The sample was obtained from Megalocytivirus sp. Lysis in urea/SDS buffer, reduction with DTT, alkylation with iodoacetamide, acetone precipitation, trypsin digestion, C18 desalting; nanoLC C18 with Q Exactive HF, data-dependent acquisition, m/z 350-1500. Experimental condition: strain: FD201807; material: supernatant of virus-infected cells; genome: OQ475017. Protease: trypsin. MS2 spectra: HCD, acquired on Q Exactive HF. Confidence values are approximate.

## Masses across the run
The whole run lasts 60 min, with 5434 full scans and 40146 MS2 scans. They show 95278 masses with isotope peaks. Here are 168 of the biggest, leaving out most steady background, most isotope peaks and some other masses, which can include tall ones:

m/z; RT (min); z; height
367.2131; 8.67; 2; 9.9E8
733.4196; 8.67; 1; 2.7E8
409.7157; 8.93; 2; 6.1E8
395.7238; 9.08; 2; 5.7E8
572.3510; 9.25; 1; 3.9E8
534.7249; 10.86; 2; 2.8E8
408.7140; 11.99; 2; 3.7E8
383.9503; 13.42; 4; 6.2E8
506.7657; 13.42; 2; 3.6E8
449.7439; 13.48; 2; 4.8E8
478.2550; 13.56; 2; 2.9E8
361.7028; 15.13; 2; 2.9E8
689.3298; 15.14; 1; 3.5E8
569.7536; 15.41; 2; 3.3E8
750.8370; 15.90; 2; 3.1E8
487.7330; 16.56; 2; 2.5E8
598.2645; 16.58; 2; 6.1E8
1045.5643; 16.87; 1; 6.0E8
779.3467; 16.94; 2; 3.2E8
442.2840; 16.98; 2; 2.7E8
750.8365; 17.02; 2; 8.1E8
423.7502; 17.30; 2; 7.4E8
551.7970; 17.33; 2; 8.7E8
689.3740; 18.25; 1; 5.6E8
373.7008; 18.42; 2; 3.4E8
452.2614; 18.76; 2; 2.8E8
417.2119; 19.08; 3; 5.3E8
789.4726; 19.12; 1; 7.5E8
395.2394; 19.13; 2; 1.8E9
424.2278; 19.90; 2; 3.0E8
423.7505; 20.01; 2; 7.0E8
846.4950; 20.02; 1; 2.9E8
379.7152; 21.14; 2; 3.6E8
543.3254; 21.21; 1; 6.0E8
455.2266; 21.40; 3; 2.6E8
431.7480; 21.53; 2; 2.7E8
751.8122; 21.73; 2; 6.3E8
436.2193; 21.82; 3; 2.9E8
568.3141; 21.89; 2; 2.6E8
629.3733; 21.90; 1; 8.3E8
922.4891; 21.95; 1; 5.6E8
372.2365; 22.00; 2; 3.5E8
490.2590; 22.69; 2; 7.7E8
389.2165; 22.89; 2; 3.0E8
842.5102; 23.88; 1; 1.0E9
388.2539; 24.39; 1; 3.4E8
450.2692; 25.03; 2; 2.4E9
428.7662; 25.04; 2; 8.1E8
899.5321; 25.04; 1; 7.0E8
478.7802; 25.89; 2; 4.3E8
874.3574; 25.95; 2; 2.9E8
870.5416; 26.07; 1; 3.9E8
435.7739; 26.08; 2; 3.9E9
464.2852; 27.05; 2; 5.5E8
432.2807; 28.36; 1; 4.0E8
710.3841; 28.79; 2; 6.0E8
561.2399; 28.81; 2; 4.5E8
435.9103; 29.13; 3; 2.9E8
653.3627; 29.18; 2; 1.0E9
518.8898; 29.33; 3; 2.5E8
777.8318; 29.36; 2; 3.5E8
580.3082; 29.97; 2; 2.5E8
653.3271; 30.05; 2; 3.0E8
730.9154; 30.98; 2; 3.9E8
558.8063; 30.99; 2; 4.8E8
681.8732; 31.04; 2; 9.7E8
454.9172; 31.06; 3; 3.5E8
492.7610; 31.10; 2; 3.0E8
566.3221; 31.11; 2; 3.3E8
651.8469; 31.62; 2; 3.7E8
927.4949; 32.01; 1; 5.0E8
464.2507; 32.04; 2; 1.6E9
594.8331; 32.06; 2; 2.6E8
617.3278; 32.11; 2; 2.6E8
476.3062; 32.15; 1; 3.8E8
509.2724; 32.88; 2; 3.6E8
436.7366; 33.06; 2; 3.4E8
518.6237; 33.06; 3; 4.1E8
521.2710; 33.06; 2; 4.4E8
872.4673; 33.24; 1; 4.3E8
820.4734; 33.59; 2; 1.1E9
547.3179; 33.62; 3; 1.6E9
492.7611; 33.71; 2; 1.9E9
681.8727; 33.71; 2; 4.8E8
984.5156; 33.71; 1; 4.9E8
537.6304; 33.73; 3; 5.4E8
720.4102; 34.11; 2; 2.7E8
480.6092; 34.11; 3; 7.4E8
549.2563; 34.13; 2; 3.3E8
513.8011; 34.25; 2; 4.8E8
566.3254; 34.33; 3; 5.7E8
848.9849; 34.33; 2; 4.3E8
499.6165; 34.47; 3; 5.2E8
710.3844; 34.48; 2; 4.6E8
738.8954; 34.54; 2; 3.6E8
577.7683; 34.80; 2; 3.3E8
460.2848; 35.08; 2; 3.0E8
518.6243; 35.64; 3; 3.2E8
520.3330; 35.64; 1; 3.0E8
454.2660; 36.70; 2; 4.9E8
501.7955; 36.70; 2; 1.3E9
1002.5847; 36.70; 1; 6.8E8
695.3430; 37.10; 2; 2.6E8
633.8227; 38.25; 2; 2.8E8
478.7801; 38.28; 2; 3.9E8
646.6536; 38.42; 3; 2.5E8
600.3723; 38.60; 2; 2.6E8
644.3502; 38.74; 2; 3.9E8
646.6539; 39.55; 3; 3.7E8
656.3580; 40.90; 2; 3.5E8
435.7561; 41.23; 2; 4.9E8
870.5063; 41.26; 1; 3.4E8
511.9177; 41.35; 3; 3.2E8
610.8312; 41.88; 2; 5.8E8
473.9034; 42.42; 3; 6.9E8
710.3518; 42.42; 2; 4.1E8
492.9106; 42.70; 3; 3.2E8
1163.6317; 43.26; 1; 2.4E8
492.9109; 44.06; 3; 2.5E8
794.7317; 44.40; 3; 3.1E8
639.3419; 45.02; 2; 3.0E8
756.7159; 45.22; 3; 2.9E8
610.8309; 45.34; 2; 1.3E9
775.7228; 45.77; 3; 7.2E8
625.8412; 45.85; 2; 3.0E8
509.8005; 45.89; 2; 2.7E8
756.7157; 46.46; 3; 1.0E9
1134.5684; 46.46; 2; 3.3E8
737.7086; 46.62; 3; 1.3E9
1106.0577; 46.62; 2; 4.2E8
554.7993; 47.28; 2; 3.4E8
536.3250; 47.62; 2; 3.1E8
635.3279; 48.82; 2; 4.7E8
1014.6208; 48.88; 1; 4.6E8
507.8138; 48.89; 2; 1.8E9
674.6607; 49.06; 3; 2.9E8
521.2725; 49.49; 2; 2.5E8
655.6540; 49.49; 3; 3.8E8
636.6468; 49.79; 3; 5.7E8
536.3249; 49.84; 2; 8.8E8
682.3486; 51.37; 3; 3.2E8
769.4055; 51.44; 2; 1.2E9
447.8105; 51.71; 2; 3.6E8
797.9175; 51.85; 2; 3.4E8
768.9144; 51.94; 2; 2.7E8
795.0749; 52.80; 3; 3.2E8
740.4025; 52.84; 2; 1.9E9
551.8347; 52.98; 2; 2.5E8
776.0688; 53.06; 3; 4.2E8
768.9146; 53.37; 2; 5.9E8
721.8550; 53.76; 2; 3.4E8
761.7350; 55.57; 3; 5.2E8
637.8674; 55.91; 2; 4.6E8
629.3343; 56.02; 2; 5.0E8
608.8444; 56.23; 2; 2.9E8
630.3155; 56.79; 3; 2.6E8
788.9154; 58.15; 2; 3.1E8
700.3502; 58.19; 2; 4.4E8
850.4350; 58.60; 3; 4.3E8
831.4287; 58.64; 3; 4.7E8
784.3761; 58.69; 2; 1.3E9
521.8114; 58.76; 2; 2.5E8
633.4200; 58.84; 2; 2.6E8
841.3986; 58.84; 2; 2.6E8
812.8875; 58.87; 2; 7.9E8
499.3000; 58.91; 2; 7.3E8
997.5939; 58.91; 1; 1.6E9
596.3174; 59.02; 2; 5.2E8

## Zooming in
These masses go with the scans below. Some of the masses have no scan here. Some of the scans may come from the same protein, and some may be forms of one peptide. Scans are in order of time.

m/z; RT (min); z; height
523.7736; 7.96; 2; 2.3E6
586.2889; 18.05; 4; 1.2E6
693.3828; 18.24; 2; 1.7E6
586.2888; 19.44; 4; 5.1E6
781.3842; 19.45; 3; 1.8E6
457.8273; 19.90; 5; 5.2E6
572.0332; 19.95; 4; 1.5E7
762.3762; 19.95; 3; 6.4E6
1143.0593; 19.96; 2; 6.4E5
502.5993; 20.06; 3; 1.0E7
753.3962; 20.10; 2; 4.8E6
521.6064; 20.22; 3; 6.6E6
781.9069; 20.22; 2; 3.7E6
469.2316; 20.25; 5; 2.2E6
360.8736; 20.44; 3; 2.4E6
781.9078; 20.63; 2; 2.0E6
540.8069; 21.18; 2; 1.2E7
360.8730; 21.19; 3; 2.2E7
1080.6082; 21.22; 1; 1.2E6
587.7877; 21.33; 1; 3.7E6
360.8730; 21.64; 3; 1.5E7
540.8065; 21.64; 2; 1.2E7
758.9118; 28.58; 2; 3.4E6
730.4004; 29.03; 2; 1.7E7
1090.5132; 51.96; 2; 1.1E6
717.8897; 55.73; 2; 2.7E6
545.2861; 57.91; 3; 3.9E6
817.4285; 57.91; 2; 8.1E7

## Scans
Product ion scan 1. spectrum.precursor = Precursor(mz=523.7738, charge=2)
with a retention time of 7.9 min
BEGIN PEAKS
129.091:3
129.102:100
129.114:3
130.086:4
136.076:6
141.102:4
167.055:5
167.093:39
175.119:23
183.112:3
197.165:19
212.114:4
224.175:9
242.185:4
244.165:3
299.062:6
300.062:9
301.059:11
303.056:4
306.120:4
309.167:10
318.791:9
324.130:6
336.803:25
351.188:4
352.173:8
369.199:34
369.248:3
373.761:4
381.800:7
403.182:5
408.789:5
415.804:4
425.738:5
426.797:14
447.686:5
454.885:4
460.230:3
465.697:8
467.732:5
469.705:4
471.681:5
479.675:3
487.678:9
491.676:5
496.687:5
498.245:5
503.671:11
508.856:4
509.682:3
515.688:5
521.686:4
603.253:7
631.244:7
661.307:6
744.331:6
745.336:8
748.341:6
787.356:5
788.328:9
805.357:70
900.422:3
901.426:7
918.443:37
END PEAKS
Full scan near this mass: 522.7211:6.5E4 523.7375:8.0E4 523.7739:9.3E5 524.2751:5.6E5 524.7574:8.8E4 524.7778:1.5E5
Candidate sequences:
1) KLGSYEH[Carbamidomethyl]R: 75%
2) another sequence or form: 25%
Fragment matches:
- 129.114: immonium R
- 136.076: immonium Y
- 175.119: y1
- 224.175: b2-18
- 242.185: b2
- 351.188: y2-18
- 352.173: y2-17
- 369.199: y2
- 403.182: y6^2+
- 498.245: y3
- 661.307: y4
- 748.341: y5
- 787.356: y6-18
- 788.328: y6-17
- 805.357: y6
- 900.422: y7-18
- 901.426: y7-17
- 918.443: y7

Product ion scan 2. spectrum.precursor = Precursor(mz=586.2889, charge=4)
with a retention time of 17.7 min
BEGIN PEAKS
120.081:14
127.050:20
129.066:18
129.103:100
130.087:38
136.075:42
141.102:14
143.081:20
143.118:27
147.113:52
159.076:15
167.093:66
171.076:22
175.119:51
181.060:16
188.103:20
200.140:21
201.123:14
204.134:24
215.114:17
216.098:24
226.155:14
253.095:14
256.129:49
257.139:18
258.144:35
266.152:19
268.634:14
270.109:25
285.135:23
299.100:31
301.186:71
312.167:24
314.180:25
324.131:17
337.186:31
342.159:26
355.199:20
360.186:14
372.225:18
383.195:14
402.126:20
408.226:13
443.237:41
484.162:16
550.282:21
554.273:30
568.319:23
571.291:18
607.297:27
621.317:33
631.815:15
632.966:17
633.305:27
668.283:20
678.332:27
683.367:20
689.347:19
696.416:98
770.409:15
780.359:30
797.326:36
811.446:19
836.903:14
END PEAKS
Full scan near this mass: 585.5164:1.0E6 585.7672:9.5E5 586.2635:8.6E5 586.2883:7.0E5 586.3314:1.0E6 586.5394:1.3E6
Candidate sequences:
1) [Carbamidomethyl]-HFPPAAATDTAADAHDPARPGAK: 15%
2) HFPPAAATDTAADAH[Carbamidomethyl]DPARPGAK: 10%
3) HFPPAAATDTAAD[Carbamidomethyl]AHDPARPGAK: 5%
4) HFPPAAATD[Carbamidomethyl]TAADAHDPARPGAK: 5%
5) another sequence or form: 65%
These differ only in where the modification sits.
Fragment matches for the first candidate:
- 120.081: immonium F
- 129.103: y1-18
- 130.087: y1-17
- 147.113: y1
- 167.093: a1
- 200.140: y2-18
- 201.123: y2-17
- 258.144: y3-17
- 266.152: PPA internal
- 268.634: b4^2+
- 324.131: DAH internal
- 337.186: PPAA internal
- 342.159: b2
- 355.199: y4-17
- 372.225: y4
- 408.226: PPAAA internal
- 607.297: b5
- 678.332: b6
- 689.347: y14^2+
- 696.416: y7
- 811.446: y8

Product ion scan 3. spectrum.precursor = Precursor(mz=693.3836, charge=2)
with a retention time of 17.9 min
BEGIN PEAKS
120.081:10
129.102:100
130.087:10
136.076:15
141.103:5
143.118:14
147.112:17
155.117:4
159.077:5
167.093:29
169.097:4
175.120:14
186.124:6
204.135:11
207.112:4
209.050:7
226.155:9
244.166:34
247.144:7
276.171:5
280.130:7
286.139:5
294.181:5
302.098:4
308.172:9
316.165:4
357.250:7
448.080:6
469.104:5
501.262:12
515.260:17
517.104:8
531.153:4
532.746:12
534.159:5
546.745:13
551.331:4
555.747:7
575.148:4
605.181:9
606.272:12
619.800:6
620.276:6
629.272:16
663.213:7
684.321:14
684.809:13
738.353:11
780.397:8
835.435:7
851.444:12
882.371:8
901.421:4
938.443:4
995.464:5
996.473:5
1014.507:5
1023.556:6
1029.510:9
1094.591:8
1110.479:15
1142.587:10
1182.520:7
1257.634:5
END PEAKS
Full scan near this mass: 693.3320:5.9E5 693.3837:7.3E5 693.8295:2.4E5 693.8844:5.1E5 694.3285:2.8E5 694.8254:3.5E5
Candidate sequences:
1) KYASSANLH[Carbamidomethyl]LPK: 90%
Fragment matches:
- 129.102: y1-18
- 130.087: y1-17
- 136.076: immonium Y
- 147.112: y1
- 226.155: y2-18
- 244.166: y2
- 357.250: y3
- 515.260: b9^2+
- 551.331: y4
- 835.435: b8
- 1023.556: y9
- 1029.510: b9
- 1094.591: y10
- 1142.587: b10

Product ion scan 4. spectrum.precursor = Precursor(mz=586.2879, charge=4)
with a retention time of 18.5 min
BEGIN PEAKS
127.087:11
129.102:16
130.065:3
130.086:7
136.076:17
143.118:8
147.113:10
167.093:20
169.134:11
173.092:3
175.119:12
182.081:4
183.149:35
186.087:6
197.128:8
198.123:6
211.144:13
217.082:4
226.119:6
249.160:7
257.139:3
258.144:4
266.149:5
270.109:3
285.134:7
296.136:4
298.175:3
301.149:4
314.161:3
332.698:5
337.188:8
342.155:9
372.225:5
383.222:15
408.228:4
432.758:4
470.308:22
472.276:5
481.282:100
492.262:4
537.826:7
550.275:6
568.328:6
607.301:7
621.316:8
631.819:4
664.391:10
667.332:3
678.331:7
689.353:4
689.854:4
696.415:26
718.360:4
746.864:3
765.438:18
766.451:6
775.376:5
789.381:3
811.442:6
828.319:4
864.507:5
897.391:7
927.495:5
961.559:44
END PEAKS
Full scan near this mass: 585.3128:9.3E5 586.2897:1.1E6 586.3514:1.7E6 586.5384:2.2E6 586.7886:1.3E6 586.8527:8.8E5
Candidate sequences:
1) HFPPAAATDTAADAH[Carbamidomethyl]DPARPGAK: 20%
2) HFPPAAATDTAAD[Carbamidomethyl]AHDPARPGAK: 15%
3) another sequence or form: 65%
These differ only in where the modification sits.
Fragment matches for the first candidate:
- 129.102: y1-18
- 130.086: y1-17
- 147.113: y1
- 257.139: a2
- 258.144: y3-17
- 285.134: b2
- 372.225: y4
- 550.275: b5
- 621.316: b6
- 631.819: y12^2+
- 667.332: y13^2+
- 696.415: y7
- 775.376: y15^2+
- 811.442: y8

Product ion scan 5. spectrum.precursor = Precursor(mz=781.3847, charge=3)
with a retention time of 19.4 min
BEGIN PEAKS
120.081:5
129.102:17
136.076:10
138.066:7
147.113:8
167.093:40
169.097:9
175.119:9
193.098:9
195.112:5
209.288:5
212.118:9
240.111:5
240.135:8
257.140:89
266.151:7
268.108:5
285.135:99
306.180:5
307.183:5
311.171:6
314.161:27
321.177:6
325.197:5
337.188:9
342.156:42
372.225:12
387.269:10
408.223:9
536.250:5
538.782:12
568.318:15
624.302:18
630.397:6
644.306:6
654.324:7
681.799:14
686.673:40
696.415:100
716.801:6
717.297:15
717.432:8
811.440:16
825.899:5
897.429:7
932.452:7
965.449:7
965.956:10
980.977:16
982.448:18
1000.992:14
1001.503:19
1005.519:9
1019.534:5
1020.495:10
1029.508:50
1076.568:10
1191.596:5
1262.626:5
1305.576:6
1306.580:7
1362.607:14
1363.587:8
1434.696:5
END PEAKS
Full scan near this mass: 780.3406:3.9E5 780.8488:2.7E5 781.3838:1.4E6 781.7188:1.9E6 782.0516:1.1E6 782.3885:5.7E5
Candidate sequences:
1) HFPPAAATDTAADAH[Carbamidomethyl]DPARPGAK: 85%
2) another sequence or form: 15%
Fragment matches:
- 120.081: immonium F
- 129.102: y1-18
- 147.113: y1
- 169.097: PA internal
- 195.112: PP internal
- 240.135: PAA internal
- 257.140: a2
- 266.151: PPA internal
- 285.135: b2
- 311.171: PAAA internal
- 325.197: PAR internal
- 337.188: PPAA internal
- 372.225: y4
- 408.223: PPAAA internal
- 538.782: y10^2+
- 654.324: y20^3+
- 686.673: y21^3+
- 696.415: y7
- 811.440: y8
- 825.899: y16^2+
- 932.452: y19^2+
- 980.977: y20^2+
- 1005.519: y9
- 1020.495: y21-18^2+
- 1029.508: y21^2+
- 1076.568: y10
- 1191.596: y11
- 1262.626: y12
- 1434.696: y14

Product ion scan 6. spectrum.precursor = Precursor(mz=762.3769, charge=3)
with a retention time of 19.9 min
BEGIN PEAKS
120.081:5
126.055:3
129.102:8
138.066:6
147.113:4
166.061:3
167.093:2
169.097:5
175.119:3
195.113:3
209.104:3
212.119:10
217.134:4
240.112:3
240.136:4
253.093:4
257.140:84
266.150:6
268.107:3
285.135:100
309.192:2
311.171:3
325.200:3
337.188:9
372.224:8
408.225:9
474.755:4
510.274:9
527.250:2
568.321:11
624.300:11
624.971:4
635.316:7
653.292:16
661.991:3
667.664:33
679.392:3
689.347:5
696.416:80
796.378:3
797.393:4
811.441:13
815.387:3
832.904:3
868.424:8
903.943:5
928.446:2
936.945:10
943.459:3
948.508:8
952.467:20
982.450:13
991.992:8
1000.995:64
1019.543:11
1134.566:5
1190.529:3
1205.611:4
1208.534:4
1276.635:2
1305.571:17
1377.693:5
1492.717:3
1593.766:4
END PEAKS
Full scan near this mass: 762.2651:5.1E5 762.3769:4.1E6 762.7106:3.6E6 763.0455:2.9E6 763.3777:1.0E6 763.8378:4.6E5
Relative to scan 5, this peptide measures about 57.02 Da lighter. Shared peaks include scan 5's b2, y1, y4, y7 and y8. Moved by the same mass, divided by the ion's charge: that scan's y9 to 948.508, y10 to 1019.543, y10^2+ to 510.274, y11 to 1134.566, y12 to 1205.611.
Candidate sequences:
1) HFPPAAATDTAADAHDPARPGAK: 99%
Fragment matches:
- 120.081: immonium F
- 129.102: y1-18
- 147.113: y1
- 169.097: PA internal
- 195.113: PP internal
- 209.104: AH internal
- 240.136: PAA internal
- 253.093: HD internal
- 257.140: a2
- 266.150: PPA internal
- 285.135: b2
- 311.171: PAAA internal
- 325.200: PAR internal
- 337.188: PPAA internal
- 372.224: y4
- 408.225: PPAAA internal
- 474.755: y9^2+
- 510.274: y10^2+
- 527.250: PAAATD internal
- 635.316: y20^3+
- 667.664: y21^3+
- 679.392: y7-17
- 689.347: y14^2+
- 696.416: y7
- 797.393: y16^2+
- 811.441: y8
- 832.904: y17^2+
- 868.424: y18^2+
- 903.943: y19^2+
- 943.459: y20-18^2+
- 948.508: y9
- 952.467: y20^2+
- 991.992: y21-18^2+
- 1000.995: y21^2+
- 1019.543: y10
- 1134.566: y11
- 1205.611: y12
- 1276.635: y13
- 1377.693: y14
- 1492.717: y15
- 1593.766: y16

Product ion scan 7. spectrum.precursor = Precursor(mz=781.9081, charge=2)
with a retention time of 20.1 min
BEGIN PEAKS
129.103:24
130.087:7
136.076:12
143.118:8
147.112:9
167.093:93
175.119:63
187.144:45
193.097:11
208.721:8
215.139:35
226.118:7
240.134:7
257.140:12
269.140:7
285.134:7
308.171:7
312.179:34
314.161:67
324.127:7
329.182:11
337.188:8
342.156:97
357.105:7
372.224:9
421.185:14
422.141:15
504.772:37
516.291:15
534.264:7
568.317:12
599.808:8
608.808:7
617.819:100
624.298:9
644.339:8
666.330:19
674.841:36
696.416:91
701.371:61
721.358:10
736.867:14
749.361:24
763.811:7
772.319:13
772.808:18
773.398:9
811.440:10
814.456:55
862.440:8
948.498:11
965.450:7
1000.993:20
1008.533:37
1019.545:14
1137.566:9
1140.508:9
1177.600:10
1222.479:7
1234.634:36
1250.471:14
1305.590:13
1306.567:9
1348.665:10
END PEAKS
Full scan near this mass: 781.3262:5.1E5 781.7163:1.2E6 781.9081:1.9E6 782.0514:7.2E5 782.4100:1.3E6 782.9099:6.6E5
Candidate sequences:
1) TLNPEH[Carbamidomethyl]LGQGGVQR: 90%
Fragment matches:
- 175.119: y1
- 187.144: a2
- 215.139: b2
- 308.171: H[Carbamidomethyl]L internal
- 329.182: b3
- 421.185: PEH[Carbamidomethyl] internal
- 504.772: y9^2+
- 516.291: y5
- 534.264: PEH[Carbamidomethyl]L internal
- 608.808: y11-18^2+
- 617.819: y11^2+
- 644.339: y6
- 666.330: y12-17^2+
- 674.841: y12^2+
- 701.371: y7
- 749.361: b6
- 773.398: precursor-17^2+
- 814.456: y8
- 862.440: b7
- 1008.533: y9
- 1137.566: y10
- 1234.634: y11
- 1348.665: y12

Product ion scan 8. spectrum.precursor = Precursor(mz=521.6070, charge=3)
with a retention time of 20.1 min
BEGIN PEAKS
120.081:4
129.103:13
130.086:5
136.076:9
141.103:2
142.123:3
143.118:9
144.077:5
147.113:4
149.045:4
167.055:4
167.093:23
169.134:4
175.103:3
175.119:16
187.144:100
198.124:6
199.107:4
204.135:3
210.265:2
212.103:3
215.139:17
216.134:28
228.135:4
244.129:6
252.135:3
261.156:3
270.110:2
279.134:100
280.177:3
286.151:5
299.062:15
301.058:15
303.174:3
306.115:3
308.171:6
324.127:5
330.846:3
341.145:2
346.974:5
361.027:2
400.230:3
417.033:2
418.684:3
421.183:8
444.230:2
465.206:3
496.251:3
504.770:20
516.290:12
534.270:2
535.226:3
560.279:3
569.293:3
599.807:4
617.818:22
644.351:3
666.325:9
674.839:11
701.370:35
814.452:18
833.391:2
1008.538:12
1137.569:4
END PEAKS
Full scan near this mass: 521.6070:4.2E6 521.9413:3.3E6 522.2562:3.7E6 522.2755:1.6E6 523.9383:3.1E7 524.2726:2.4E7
The same neutral mass as scan 7, in a different charge state and at about the same time. The peaks in common include that scan's y6, y7, y8, y9, y9^2+, y10, y11^2+ and y12^2+.
Candidate sequences:
1) TLNPEH[Carbamidomethyl]LGQGGVQR: 90%
Fragment matches:
- 175.119: y1
- 187.144: a2
- 212.103: NP internal
- 215.139: b2
- 228.135: LN internal
- 280.177: H[Carbamidomethyl]L-28 internal
- 286.151: y2-17
- 303.174: y2
- 308.171: H[Carbamidomethyl]L internal
- 324.127: EH[Carbamidomethyl] internal
- 341.145: NPE internal
- 421.183: PEH[Carbamidomethyl] internal
- 504.770: y9^2+
- 516.290: y5
- 534.270: PEH[Carbamidomethyl]L internal
- 535.226: NPEH[Carbamidomethyl] internal
- 569.293: y10^2+
- 617.818: y11^2+
- 644.351: y6
- 666.325: y12-17^2+
- 674.839: y12^2+
- 701.370: y7
- 814.452: y8
- 1008.538: y9
- 1137.569: y10

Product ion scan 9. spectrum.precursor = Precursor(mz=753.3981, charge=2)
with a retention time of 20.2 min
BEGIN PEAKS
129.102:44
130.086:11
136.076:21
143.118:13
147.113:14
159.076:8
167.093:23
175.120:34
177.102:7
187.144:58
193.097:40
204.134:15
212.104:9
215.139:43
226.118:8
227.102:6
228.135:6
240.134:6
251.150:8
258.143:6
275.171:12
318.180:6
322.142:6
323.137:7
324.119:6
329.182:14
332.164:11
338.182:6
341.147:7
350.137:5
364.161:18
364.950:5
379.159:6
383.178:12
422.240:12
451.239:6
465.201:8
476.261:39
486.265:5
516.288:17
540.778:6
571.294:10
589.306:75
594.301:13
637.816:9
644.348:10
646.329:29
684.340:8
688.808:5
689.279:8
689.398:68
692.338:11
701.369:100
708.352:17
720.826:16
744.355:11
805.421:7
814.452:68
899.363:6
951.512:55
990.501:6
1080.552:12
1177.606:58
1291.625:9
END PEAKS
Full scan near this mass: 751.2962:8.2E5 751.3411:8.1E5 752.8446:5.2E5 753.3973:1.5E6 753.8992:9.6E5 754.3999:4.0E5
Relative to scan 8, this peptide measures about 57.02 Da lighter. The peaks in common include scan 8's b2, y1, y5, y6, y7 and y8. Shifted by that mass, divided by the ion's charge: that scan's y9 to 951.512, y9^2+ to 476.261, y10 to 1080.552, y10^2+ to 540.778, y11^2+ to 589.306.
Candidate sequences:
1) TLNPEHLGQGGVQR: 99%
Fragment matches:
- 175.120: y1
- 187.144: a2
- 212.104: NP internal
- 215.139: b2
- 227.102: PE internal
- 228.135: LN internal
- 251.150: HL internal
- 323.137: NPE-18 internal
- 329.182: b3
- 341.147: NPE internal
- 364.161: PEH internal
- 476.261: y9^2+
- 516.288: y5
- 540.778: y10^2+
- 589.306: y11^2+
- 637.816: y12-17^2+
- 644.348: y6
- 646.329: y12^2+
- 684.340: y7-17
- 692.338: b6
- 701.369: y7
- 805.421: b7
- 814.452: y8
- 951.512: y9
- 990.501: b9
- 1080.552: y10
- 1177.606: y11

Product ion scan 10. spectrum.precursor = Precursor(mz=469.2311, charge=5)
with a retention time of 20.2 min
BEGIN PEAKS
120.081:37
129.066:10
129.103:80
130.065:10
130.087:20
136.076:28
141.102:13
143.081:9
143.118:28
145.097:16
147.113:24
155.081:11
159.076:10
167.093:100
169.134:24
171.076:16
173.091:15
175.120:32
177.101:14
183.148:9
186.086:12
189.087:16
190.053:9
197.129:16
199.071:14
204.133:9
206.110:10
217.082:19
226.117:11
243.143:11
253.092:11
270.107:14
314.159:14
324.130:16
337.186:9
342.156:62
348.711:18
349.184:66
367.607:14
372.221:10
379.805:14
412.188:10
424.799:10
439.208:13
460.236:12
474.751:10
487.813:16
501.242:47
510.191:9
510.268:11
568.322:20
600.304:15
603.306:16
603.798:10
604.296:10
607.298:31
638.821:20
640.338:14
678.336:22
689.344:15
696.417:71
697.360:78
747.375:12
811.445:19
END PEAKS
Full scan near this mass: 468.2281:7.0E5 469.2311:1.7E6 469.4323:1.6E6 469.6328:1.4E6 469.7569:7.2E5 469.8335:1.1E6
Candidate sequences:
1) [Carbamidomethyl]-HFPPAAATDTAADAHDPARPGAK: 45%
2) H[Carbamidomethyl]FPPAAATDTAADAHDPARPGAK: 30%
3) another sequence or form: 25%
These differ only in where the modification sits.
Fragment matches for the first candidate:
- 120.081: immonium F
- 129.103: y1-18
- 130.087: y1-17
- 147.113: y1
- 167.093: a1
- 226.117: PGA internal
- 314.159: a2
- 324.130: DAH internal
- 337.186: PPAA internal
- 342.156: b2
- 348.711: y7^2+
- 372.221: y4
- 439.208: b3
- 474.751: y9^2+
- 510.268: y10^2+
- 603.306: y12^2+
- 607.298: b5
- 638.821: y13^2+
- 678.336: b6
- 689.344: y14^2+
- 696.417: y7
- 811.445: y8

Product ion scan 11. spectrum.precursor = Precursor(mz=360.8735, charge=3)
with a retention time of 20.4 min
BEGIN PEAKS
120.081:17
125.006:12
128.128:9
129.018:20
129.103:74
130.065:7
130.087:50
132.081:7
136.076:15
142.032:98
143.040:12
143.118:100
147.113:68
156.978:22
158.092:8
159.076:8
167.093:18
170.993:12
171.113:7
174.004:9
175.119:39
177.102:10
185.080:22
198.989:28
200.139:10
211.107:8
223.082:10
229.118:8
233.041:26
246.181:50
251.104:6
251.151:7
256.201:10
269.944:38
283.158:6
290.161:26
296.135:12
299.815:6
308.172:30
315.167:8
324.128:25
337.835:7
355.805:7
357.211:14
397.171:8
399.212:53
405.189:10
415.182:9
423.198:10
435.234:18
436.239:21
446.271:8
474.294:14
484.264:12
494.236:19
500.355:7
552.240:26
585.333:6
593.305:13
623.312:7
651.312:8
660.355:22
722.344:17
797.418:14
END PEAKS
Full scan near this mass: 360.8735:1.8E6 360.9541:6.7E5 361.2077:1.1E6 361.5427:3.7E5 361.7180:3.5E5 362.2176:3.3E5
Candidate sequences:
1) IGLHE[Carbamidomethyl]VEVK: 65%
2) IGLH[Carbamidomethyl]EVEVK: 10%
3) another sequence or form: 25%
These differ only in where the modification sits.
Fragment matches for the first candidate:
- 129.103: y1-18
- 130.087: y1-17
- 143.118: a2
- 147.113: y1
- 171.113: b2
- 246.181: y2
- 256.201: a3
- 308.172: GLH internal
- 357.211: y3-18
- 397.171: E[Carbamidomethyl]VE-18 internal
- 399.212: y6^2+
- 405.189: HE[Carbamidomethyl]V-18 internal
- 415.182: E[Carbamidomethyl]VE internal
- 423.198: HE[Carbamidomethyl]V internal
- 474.294: y4
- 484.264: y8^2+
- 494.236: GLHE[Carbamidomethyl] internal
- 552.240: HE[Carbamidomethyl]VE internal
- 660.355: y5
- 797.418: y6

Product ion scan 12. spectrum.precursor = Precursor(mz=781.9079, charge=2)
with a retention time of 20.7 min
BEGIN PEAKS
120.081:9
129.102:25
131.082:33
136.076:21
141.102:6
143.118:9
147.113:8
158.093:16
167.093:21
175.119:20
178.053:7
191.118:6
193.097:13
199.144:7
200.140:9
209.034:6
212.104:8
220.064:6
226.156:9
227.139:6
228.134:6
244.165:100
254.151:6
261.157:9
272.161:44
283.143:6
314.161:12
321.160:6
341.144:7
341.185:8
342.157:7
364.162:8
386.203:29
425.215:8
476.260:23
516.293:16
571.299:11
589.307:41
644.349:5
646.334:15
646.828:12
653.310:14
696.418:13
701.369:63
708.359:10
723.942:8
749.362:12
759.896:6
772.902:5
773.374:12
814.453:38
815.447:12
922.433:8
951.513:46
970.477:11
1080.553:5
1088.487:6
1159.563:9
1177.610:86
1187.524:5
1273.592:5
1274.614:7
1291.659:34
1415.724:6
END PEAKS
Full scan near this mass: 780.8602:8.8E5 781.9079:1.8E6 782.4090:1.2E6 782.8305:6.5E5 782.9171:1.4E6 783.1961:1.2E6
The same precursor as scan 7. A modification may sit on another residue here, which would move the fragments between the two sites. Shared peaks include scan 7's b6, y1, y5, y6, y7 and y8.
Candidate sequences:
1) [Carbamidomethyl]-TLNPEHLGQGGVQR: 55%
2) another sequence or form: 45%
Fragment matches:
- 131.082: a1
- 158.093: y1-17
- 175.119: y1
- 200.140: LN-28 internal
- 212.104: NP internal
- 228.134: LN internal
- 244.165: a2
- 254.151: b2-18
- 272.161: b2
- 341.144: NPE internal
- 364.162: PEH internal
- 386.203: b3
- 476.260: y9^2+
- 516.293: y5
- 589.307: y11^2+
- 644.349: y6
- 646.334: y12^2+
- 701.369: y7
- 749.362: b6
- 772.902: precursor-18^2+
- 814.453: y8
- 951.513: y9
- 1080.553: y10
- 1177.610: y11
- 1274.614: y12-17
- 1291.659: y12

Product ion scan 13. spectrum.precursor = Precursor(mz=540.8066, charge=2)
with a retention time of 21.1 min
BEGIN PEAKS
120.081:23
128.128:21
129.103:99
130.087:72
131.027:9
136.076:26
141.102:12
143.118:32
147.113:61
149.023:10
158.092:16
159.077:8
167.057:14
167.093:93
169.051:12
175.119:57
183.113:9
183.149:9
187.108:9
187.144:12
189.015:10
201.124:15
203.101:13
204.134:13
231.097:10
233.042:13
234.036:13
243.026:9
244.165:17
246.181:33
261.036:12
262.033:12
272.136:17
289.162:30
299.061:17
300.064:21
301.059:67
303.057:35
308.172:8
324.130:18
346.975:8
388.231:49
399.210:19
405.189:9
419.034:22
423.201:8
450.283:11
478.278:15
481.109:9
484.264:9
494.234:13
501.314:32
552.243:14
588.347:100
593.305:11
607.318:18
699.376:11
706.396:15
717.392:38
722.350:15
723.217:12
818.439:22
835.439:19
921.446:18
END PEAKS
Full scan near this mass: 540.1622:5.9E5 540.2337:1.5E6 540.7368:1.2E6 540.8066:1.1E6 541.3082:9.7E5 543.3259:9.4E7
Candidate sequences:
1) IGLH[Carbamidomethyl]EVEVK: 85%
2) another sequence or form: 15%
Fragment matches:
- 129.103: y1-18
- 130.087: y1-17
- 143.118: a2
- 147.113: y1
- 246.181: y2
- 399.210: y6^2+
- 450.283: a4
- 478.278: b4
- 484.264: y8^2+
- 607.318: b5
- 706.396: b6
- 835.439: b7

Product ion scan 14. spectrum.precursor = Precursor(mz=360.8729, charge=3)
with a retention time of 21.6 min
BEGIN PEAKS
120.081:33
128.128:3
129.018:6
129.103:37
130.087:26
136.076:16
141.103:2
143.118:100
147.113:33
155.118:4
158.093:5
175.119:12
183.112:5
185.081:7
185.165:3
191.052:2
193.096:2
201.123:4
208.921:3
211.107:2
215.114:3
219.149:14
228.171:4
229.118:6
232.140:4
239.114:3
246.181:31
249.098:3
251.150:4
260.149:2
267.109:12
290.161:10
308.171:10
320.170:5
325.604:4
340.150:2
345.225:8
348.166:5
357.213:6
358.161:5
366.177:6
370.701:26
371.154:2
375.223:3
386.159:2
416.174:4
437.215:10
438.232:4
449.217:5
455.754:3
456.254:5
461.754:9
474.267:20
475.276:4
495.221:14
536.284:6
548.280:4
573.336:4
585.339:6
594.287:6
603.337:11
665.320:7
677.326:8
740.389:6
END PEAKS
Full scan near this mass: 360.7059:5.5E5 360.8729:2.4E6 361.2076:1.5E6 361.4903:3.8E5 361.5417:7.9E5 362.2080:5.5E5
Candidate sequences:
1) [Carbamidomethyl]-IGLHEVEVK: 70%
2) another sequence or form: 30%
Fragment matches:
- 129.103: y1-18
- 130.087: y1-17
- 143.118: a1
- 147.113: y1
- 228.171: y2-18
- 246.181: y2
- 308.171: GLH internal
- 340.150: EVE-18 internal
- 348.166: HEV-18 internal
- 357.213: y3-18
- 358.161: EVE internal
- 366.177: HEV internal
- 370.701: y6^2+
- 375.223: y3
- 437.215: GLHE internal
- 455.754: y8^2+
- 495.221: HEVE internal
- 603.337: y5
- 740.389: y6

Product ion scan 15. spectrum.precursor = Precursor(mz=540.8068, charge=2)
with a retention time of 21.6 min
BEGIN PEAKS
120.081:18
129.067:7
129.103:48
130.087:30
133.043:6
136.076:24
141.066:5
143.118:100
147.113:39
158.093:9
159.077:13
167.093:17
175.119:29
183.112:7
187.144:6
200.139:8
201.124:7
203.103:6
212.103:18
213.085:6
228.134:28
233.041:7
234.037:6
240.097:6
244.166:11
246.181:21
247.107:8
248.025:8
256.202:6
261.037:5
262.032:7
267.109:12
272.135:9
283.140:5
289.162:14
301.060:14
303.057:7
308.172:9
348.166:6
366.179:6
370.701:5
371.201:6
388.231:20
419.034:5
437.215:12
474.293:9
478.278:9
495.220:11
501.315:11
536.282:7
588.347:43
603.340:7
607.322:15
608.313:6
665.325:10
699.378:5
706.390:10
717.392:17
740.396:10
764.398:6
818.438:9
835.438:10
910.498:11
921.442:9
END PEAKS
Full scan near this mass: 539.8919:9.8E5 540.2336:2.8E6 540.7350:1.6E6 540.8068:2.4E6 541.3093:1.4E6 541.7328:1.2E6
Same precursor as scan 13. A modification may sit on another residue here, which would move the fragments between the two sites. The peaks in common include scan 13's b4, b5, b6, b7, y1 and y2.
Candidate sequences:
1) [Carbamidomethyl]-IGLHEVEVK: 90%
Fragment matches:
- 129.103: y1-18
- 130.087: y1-17
- 143.118: a1
- 147.113: y1
- 200.139: a2
- 228.134: b2
- 246.181: y2
- 308.172: GLH internal
- 348.166: HEV-18 internal
- 366.179: HEV internal
- 370.701: y6^2+
- 437.215: GLHE internal
- 474.293: y4
- 478.278: b4
- 495.220: HEVE internal
- 603.340: y5
- 607.322: b5
- 706.390: b6
- 740.396: y6
- 835.438: b7
- 910.498: y8

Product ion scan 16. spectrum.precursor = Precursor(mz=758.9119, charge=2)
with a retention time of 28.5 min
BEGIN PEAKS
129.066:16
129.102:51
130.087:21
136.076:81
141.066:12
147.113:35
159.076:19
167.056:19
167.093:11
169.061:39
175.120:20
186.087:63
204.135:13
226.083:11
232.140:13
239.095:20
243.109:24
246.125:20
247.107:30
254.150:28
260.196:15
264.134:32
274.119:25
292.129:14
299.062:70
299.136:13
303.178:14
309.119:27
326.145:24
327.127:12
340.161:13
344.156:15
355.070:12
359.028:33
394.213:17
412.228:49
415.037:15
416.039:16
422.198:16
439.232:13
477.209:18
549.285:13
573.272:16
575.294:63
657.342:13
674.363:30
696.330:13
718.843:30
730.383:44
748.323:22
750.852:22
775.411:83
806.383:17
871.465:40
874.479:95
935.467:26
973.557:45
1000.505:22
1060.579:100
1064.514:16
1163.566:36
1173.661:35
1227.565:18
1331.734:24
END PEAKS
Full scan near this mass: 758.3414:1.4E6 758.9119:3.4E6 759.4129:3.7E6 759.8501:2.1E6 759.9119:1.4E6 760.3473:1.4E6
Candidate sequences:
1) GQGTLSVVTVYH[Carbamidomethyl]AK: 75%
2) another sequence or form: 25%
Fragment matches:
- 129.102: y1-18
- 130.087: y1-17
- 136.076: immonium Y
- 141.066: GT-18 internal
- 147.113: y1
- 159.076: GT internal
- 169.061: b2-17
- 186.087: b2
- 226.083: b3-17
- 243.109: b3
- 326.145: b4-18
- 327.127: b4-17
- 344.156: b4
- 412.228: y3
- 439.232: b5-18
- 575.294: y4
- 657.342: y5-17
- 674.363: y5
- 775.411: y6
- 874.479: y7
- 1060.579: y9
- 1173.661: y10
- 1331.734: y12

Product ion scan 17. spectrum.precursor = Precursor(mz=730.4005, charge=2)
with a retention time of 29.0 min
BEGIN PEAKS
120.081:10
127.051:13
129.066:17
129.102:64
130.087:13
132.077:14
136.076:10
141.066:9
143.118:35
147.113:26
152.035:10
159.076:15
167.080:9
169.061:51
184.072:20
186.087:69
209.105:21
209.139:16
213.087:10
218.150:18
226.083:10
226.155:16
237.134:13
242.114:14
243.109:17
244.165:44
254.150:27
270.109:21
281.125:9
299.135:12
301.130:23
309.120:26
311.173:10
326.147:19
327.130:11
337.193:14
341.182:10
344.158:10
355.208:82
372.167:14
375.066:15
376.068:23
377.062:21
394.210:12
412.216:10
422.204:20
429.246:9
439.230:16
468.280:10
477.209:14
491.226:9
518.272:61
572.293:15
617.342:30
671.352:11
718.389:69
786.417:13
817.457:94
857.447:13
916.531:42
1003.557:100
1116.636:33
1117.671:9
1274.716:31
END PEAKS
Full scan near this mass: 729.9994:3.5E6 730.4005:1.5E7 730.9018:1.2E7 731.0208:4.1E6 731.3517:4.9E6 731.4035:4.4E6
Candidate sequences:
1) GQGTLSVVTVYHAK: 99%
Fragment matches:
- 129.102: y1-18
- 130.087: y1-17
- 136.076: immonium Y
- 141.066: GT-18 internal
- 147.113: y1
- 159.076: GT internal
- 169.061: b2-17
- 186.087: b2
- 209.105: HA internal
- 218.150: y2
- 226.083: b3-17
- 243.109: b3
- 301.130: YH internal
- 326.147: b4-18
- 327.130: b4-17
- 344.158: b4
- 355.208: y3
- 372.167: YHA internal
- 439.230: b5-18
- 518.272: y4
- 617.342: y5
- 718.389: y6
- 817.457: y7
- 916.531: y8
- 1003.557: y9
- 1116.636: y10
- 1274.716: y12

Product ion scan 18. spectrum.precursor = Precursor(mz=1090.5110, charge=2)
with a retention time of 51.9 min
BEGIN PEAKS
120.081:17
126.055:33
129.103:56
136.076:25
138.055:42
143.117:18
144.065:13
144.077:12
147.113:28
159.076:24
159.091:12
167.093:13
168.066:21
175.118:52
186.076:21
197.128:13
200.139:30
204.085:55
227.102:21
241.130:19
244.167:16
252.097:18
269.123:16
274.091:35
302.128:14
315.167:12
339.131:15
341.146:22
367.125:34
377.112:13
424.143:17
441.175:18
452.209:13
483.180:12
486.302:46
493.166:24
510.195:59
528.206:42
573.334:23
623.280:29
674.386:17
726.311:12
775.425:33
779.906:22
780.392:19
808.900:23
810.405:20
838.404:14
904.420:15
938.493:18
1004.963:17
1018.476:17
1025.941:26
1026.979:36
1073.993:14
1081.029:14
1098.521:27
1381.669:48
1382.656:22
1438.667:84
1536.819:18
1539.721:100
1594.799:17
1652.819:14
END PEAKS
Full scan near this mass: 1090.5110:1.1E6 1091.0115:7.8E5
Candidate sequences:
1) [Carbamidomethyl]-NPDGSITGPWC[Carbamidomethyl]YTTSPTLR: 65%
2) another sequence or form: 35%
Fragment matches:
- 136.076: immonium Y
- 144.077: a1
- 159.076: TG internal
- 159.091: immonium W
- 175.118: y1
- 241.130: a2
- 252.097: b2-17
- 269.123: b2
- 367.125: b3-17
- 424.143: b4-17
- 441.175: b4
- 486.302: y4
- 510.195: b5-18
- 528.206: b5
- 573.334: y5
- 623.280: b6-18
- 674.386: y6
- 775.425: y7
- 938.493: y8
- 1004.963: y18^2+
- 1098.521: y9
- 1381.669: y11
- 1438.667: y12
- 1539.721: y13
- 1652.819: y14

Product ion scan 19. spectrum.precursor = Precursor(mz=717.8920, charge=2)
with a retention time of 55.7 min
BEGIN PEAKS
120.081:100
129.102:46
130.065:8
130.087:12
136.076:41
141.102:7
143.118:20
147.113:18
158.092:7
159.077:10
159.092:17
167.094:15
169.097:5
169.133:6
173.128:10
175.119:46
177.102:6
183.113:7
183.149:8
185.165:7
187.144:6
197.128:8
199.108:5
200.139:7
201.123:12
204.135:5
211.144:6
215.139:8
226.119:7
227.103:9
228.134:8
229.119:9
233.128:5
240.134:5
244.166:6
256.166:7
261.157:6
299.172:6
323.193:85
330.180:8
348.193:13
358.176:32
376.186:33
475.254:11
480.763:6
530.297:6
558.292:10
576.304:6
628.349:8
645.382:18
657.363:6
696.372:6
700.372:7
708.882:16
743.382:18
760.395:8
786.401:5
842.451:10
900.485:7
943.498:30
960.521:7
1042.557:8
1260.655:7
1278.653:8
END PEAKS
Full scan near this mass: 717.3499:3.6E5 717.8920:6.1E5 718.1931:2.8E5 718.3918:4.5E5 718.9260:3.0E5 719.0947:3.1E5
Candidate sequences:
1) [Formyl]-LSFVTVDSNLRR: 85%
2) another sequence or form: 15%
Fragment matches:
- 120.081: immonium F
- 158.092: y1-17
- 175.119: y1
- 200.139: NL-28 internal
- 201.123: a2
- 228.134: NL internal
- 229.119: b2
- 348.193: a3
- 358.176: b3-18
- 376.186: b3
- 475.254: b4
- 480.763: y8^2+
- 530.297: y9^2+
- 558.292: b5-18
- 576.304: b5
- 628.349: y5-17
- 645.382: y5
- 657.363: b6-18
- 708.882: precursor-18^2+
- 743.382: y6-17
- 760.395: y6
- 842.451: y7-17
- 943.498: y8-17
- 960.521: y8
- 1042.557: y9-17
- 1260.655: b11

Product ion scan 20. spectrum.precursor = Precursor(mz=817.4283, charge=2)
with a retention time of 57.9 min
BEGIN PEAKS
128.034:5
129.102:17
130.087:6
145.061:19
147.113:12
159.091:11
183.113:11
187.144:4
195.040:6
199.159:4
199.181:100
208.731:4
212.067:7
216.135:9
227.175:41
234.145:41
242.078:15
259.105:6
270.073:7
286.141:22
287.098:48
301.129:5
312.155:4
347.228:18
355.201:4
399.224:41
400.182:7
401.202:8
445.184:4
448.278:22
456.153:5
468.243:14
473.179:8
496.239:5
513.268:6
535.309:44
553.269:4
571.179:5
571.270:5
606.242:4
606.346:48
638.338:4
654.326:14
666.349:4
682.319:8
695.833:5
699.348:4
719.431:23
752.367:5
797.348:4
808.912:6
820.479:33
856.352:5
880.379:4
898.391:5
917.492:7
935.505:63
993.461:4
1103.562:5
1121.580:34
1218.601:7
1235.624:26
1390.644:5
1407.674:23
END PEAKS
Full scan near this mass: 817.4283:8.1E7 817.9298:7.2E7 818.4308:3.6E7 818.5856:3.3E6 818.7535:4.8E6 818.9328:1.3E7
Candidate sequences:
1) LLD[Carbamidomethyl]NWDTLASTLSK: 90%
Fragment matches:
- 129.102: y1-18
- 130.087: y1-17
- 147.113: y1
- 159.091: immonium W
- 199.181: a2
- 216.135: y2-18
- 227.175: b2
- 234.145: y2
- 259.105: D[Carbamidomethyl]N-28 internal
- 286.141: LD[Carbamidomethyl] internal
- 287.098: D[Carbamidomethyl]N internal
- 301.129: NW internal
- 347.228: y3
- 399.224: b3
- 400.182: LD[Carbamidomethyl]N internal
- 401.202: DTLA internal
- 448.278: y4
- 473.179: D[Carbamidomethyl]NW internal
- 496.239: b4-17
- 513.268: b4
- 535.309: y5
- 606.346: y6
- 682.319: b5-17
- 695.833: y12-17^2+
- 699.348: b5
- 719.431: y7
- 752.367: y13-17^2+
- 797.348: b6-17
- 808.912: precursor-17^2+
- 820.479: y8
- 898.391: b7-17
- 917.492: y9-18
- 935.505: y9
- 1121.580: y10
- 1218.601: y11-17
- 1235.624: y11
- 1390.644: y12-17
- 1407.674: y12

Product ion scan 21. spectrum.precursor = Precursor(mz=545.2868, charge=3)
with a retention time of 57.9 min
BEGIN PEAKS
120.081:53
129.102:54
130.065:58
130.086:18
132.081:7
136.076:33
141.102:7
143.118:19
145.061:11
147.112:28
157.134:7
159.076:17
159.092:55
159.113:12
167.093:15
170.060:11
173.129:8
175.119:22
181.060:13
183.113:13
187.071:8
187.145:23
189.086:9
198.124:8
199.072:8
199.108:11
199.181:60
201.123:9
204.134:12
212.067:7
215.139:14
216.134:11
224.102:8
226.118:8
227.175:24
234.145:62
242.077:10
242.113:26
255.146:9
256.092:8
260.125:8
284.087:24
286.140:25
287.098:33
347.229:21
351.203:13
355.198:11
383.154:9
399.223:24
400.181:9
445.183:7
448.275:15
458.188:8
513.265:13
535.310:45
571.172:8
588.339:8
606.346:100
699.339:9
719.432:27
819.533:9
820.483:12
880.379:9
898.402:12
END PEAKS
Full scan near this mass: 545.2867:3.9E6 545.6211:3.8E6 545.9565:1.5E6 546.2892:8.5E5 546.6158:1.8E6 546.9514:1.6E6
Same neutral mass as scan 20, in a different charge state and at about the same time. The peaks in common include scan 20's y1, y2, y3, y4, y5, y6, y7 and y8.
Candidate sequences:
1) LLD[Carbamidomethyl]NWDTLASTLSK: 60%
2) [Carbamidomethyl]-LLDNWDTLASTLSK: 10%
3) another sequence or form: 30%
These differ only in where the modification sits.
Fragment matches for the first candidate:
- 129.102: y1-18
- 130.086: y1-17
- 147.112: y1
- 159.076: AS internal
- 159.092: immonium W
- 173.129: LS-28 internal
- 183.113: LS-18 internal
- 187.145: TL-28 internal
- 189.086: ST internal
- 199.181: a2
- 201.123: LS internal
- 215.139: TL internal
- 216.134: y2-18
- 227.175: b2
- 234.145: y2
- 242.113: AST-18 internal
- 260.125: AST internal
- 286.140: LD[Carbamidomethyl] internal
- 287.098: D[Carbamidomethyl]N internal
- 347.229: y3
- 399.223: b3
- 400.181: LD[Carbamidomethyl]N internal
- 448.275: y4
- 513.265: b4
- 535.310: y5
- 588.339: y6-18
- 606.346: y6
- 699.339: b5
- 719.432: y7
- 820.483: y8
- 898.402: b7-17

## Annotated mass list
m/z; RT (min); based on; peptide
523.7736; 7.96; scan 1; KLGSYEH[Carbamidomethyl]R (uncertain)
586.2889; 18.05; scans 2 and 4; HFPPAAATDTAADAH[Carbamidomethyl]DPARPGAK (only a guess)
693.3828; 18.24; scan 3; KYASSANLH[Carbamidomethyl]LPK
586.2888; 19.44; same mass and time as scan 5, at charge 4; HFPPAAATDTAADAH[Carbamidomethyl]DPARPGAK
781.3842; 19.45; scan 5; HFPPAAATDTAADAH[Carbamidomethyl]DPARPGAK
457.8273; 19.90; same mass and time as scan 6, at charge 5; HFPPAAATDTAADAHDPARPGAK
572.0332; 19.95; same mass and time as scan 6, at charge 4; HFPPAAATDTAADAHDPARPGAK
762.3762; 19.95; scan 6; HFPPAAATDTAADAHDPARPGAK
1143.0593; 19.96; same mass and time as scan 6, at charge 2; HFPPAAATDTAADAHDPARPGAK
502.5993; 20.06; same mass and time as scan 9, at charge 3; TLNPEHLGQGGVQR
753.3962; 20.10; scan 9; TLNPEHLGQGGVQR
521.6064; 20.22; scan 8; TLNPEH[Carbamidomethyl]LGQGGVQR
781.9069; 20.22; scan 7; TLNPEH[Carbamidomethyl]LGQGGVQR
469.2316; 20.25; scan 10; [Carbamidomethyl]-HFPPAAATDTAADAHDPARPGAK (only a guess)
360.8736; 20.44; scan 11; IGLHE[Carbamidomethyl]VEVK (uncertain)
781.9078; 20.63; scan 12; [Carbamidomethyl]-TLNPEHLGQGGVQR (uncertain)
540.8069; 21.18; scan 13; IGLH[Carbamidomethyl]EVEVK
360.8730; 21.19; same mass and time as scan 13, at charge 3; IGLH[Carbamidomethyl]EVEVK
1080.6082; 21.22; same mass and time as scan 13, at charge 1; IGLH[Carbamidomethyl]EVEVK
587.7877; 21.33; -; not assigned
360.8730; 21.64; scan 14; [Carbamidomethyl]-IGLHEVEVK (uncertain)
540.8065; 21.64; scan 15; [Carbamidomethyl]-IGLHEVEVK
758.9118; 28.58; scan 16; GQGTLSVVTVYH[Carbamidomethyl]AK (uncertain)
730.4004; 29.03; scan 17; GQGTLSVVTVYHAK
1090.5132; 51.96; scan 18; [Carbamidomethyl]-NPDGSITGPWC[Carbamidomethyl]YTTSPTLR (uncertain)
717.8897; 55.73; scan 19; [Formyl]-LSFVTVDSNLRR
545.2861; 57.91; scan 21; LLD[Carbamidomethyl]NWDTLASTLSK (uncertain)
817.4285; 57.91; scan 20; LLD[Carbamidomethyl]NWDTLASTLSK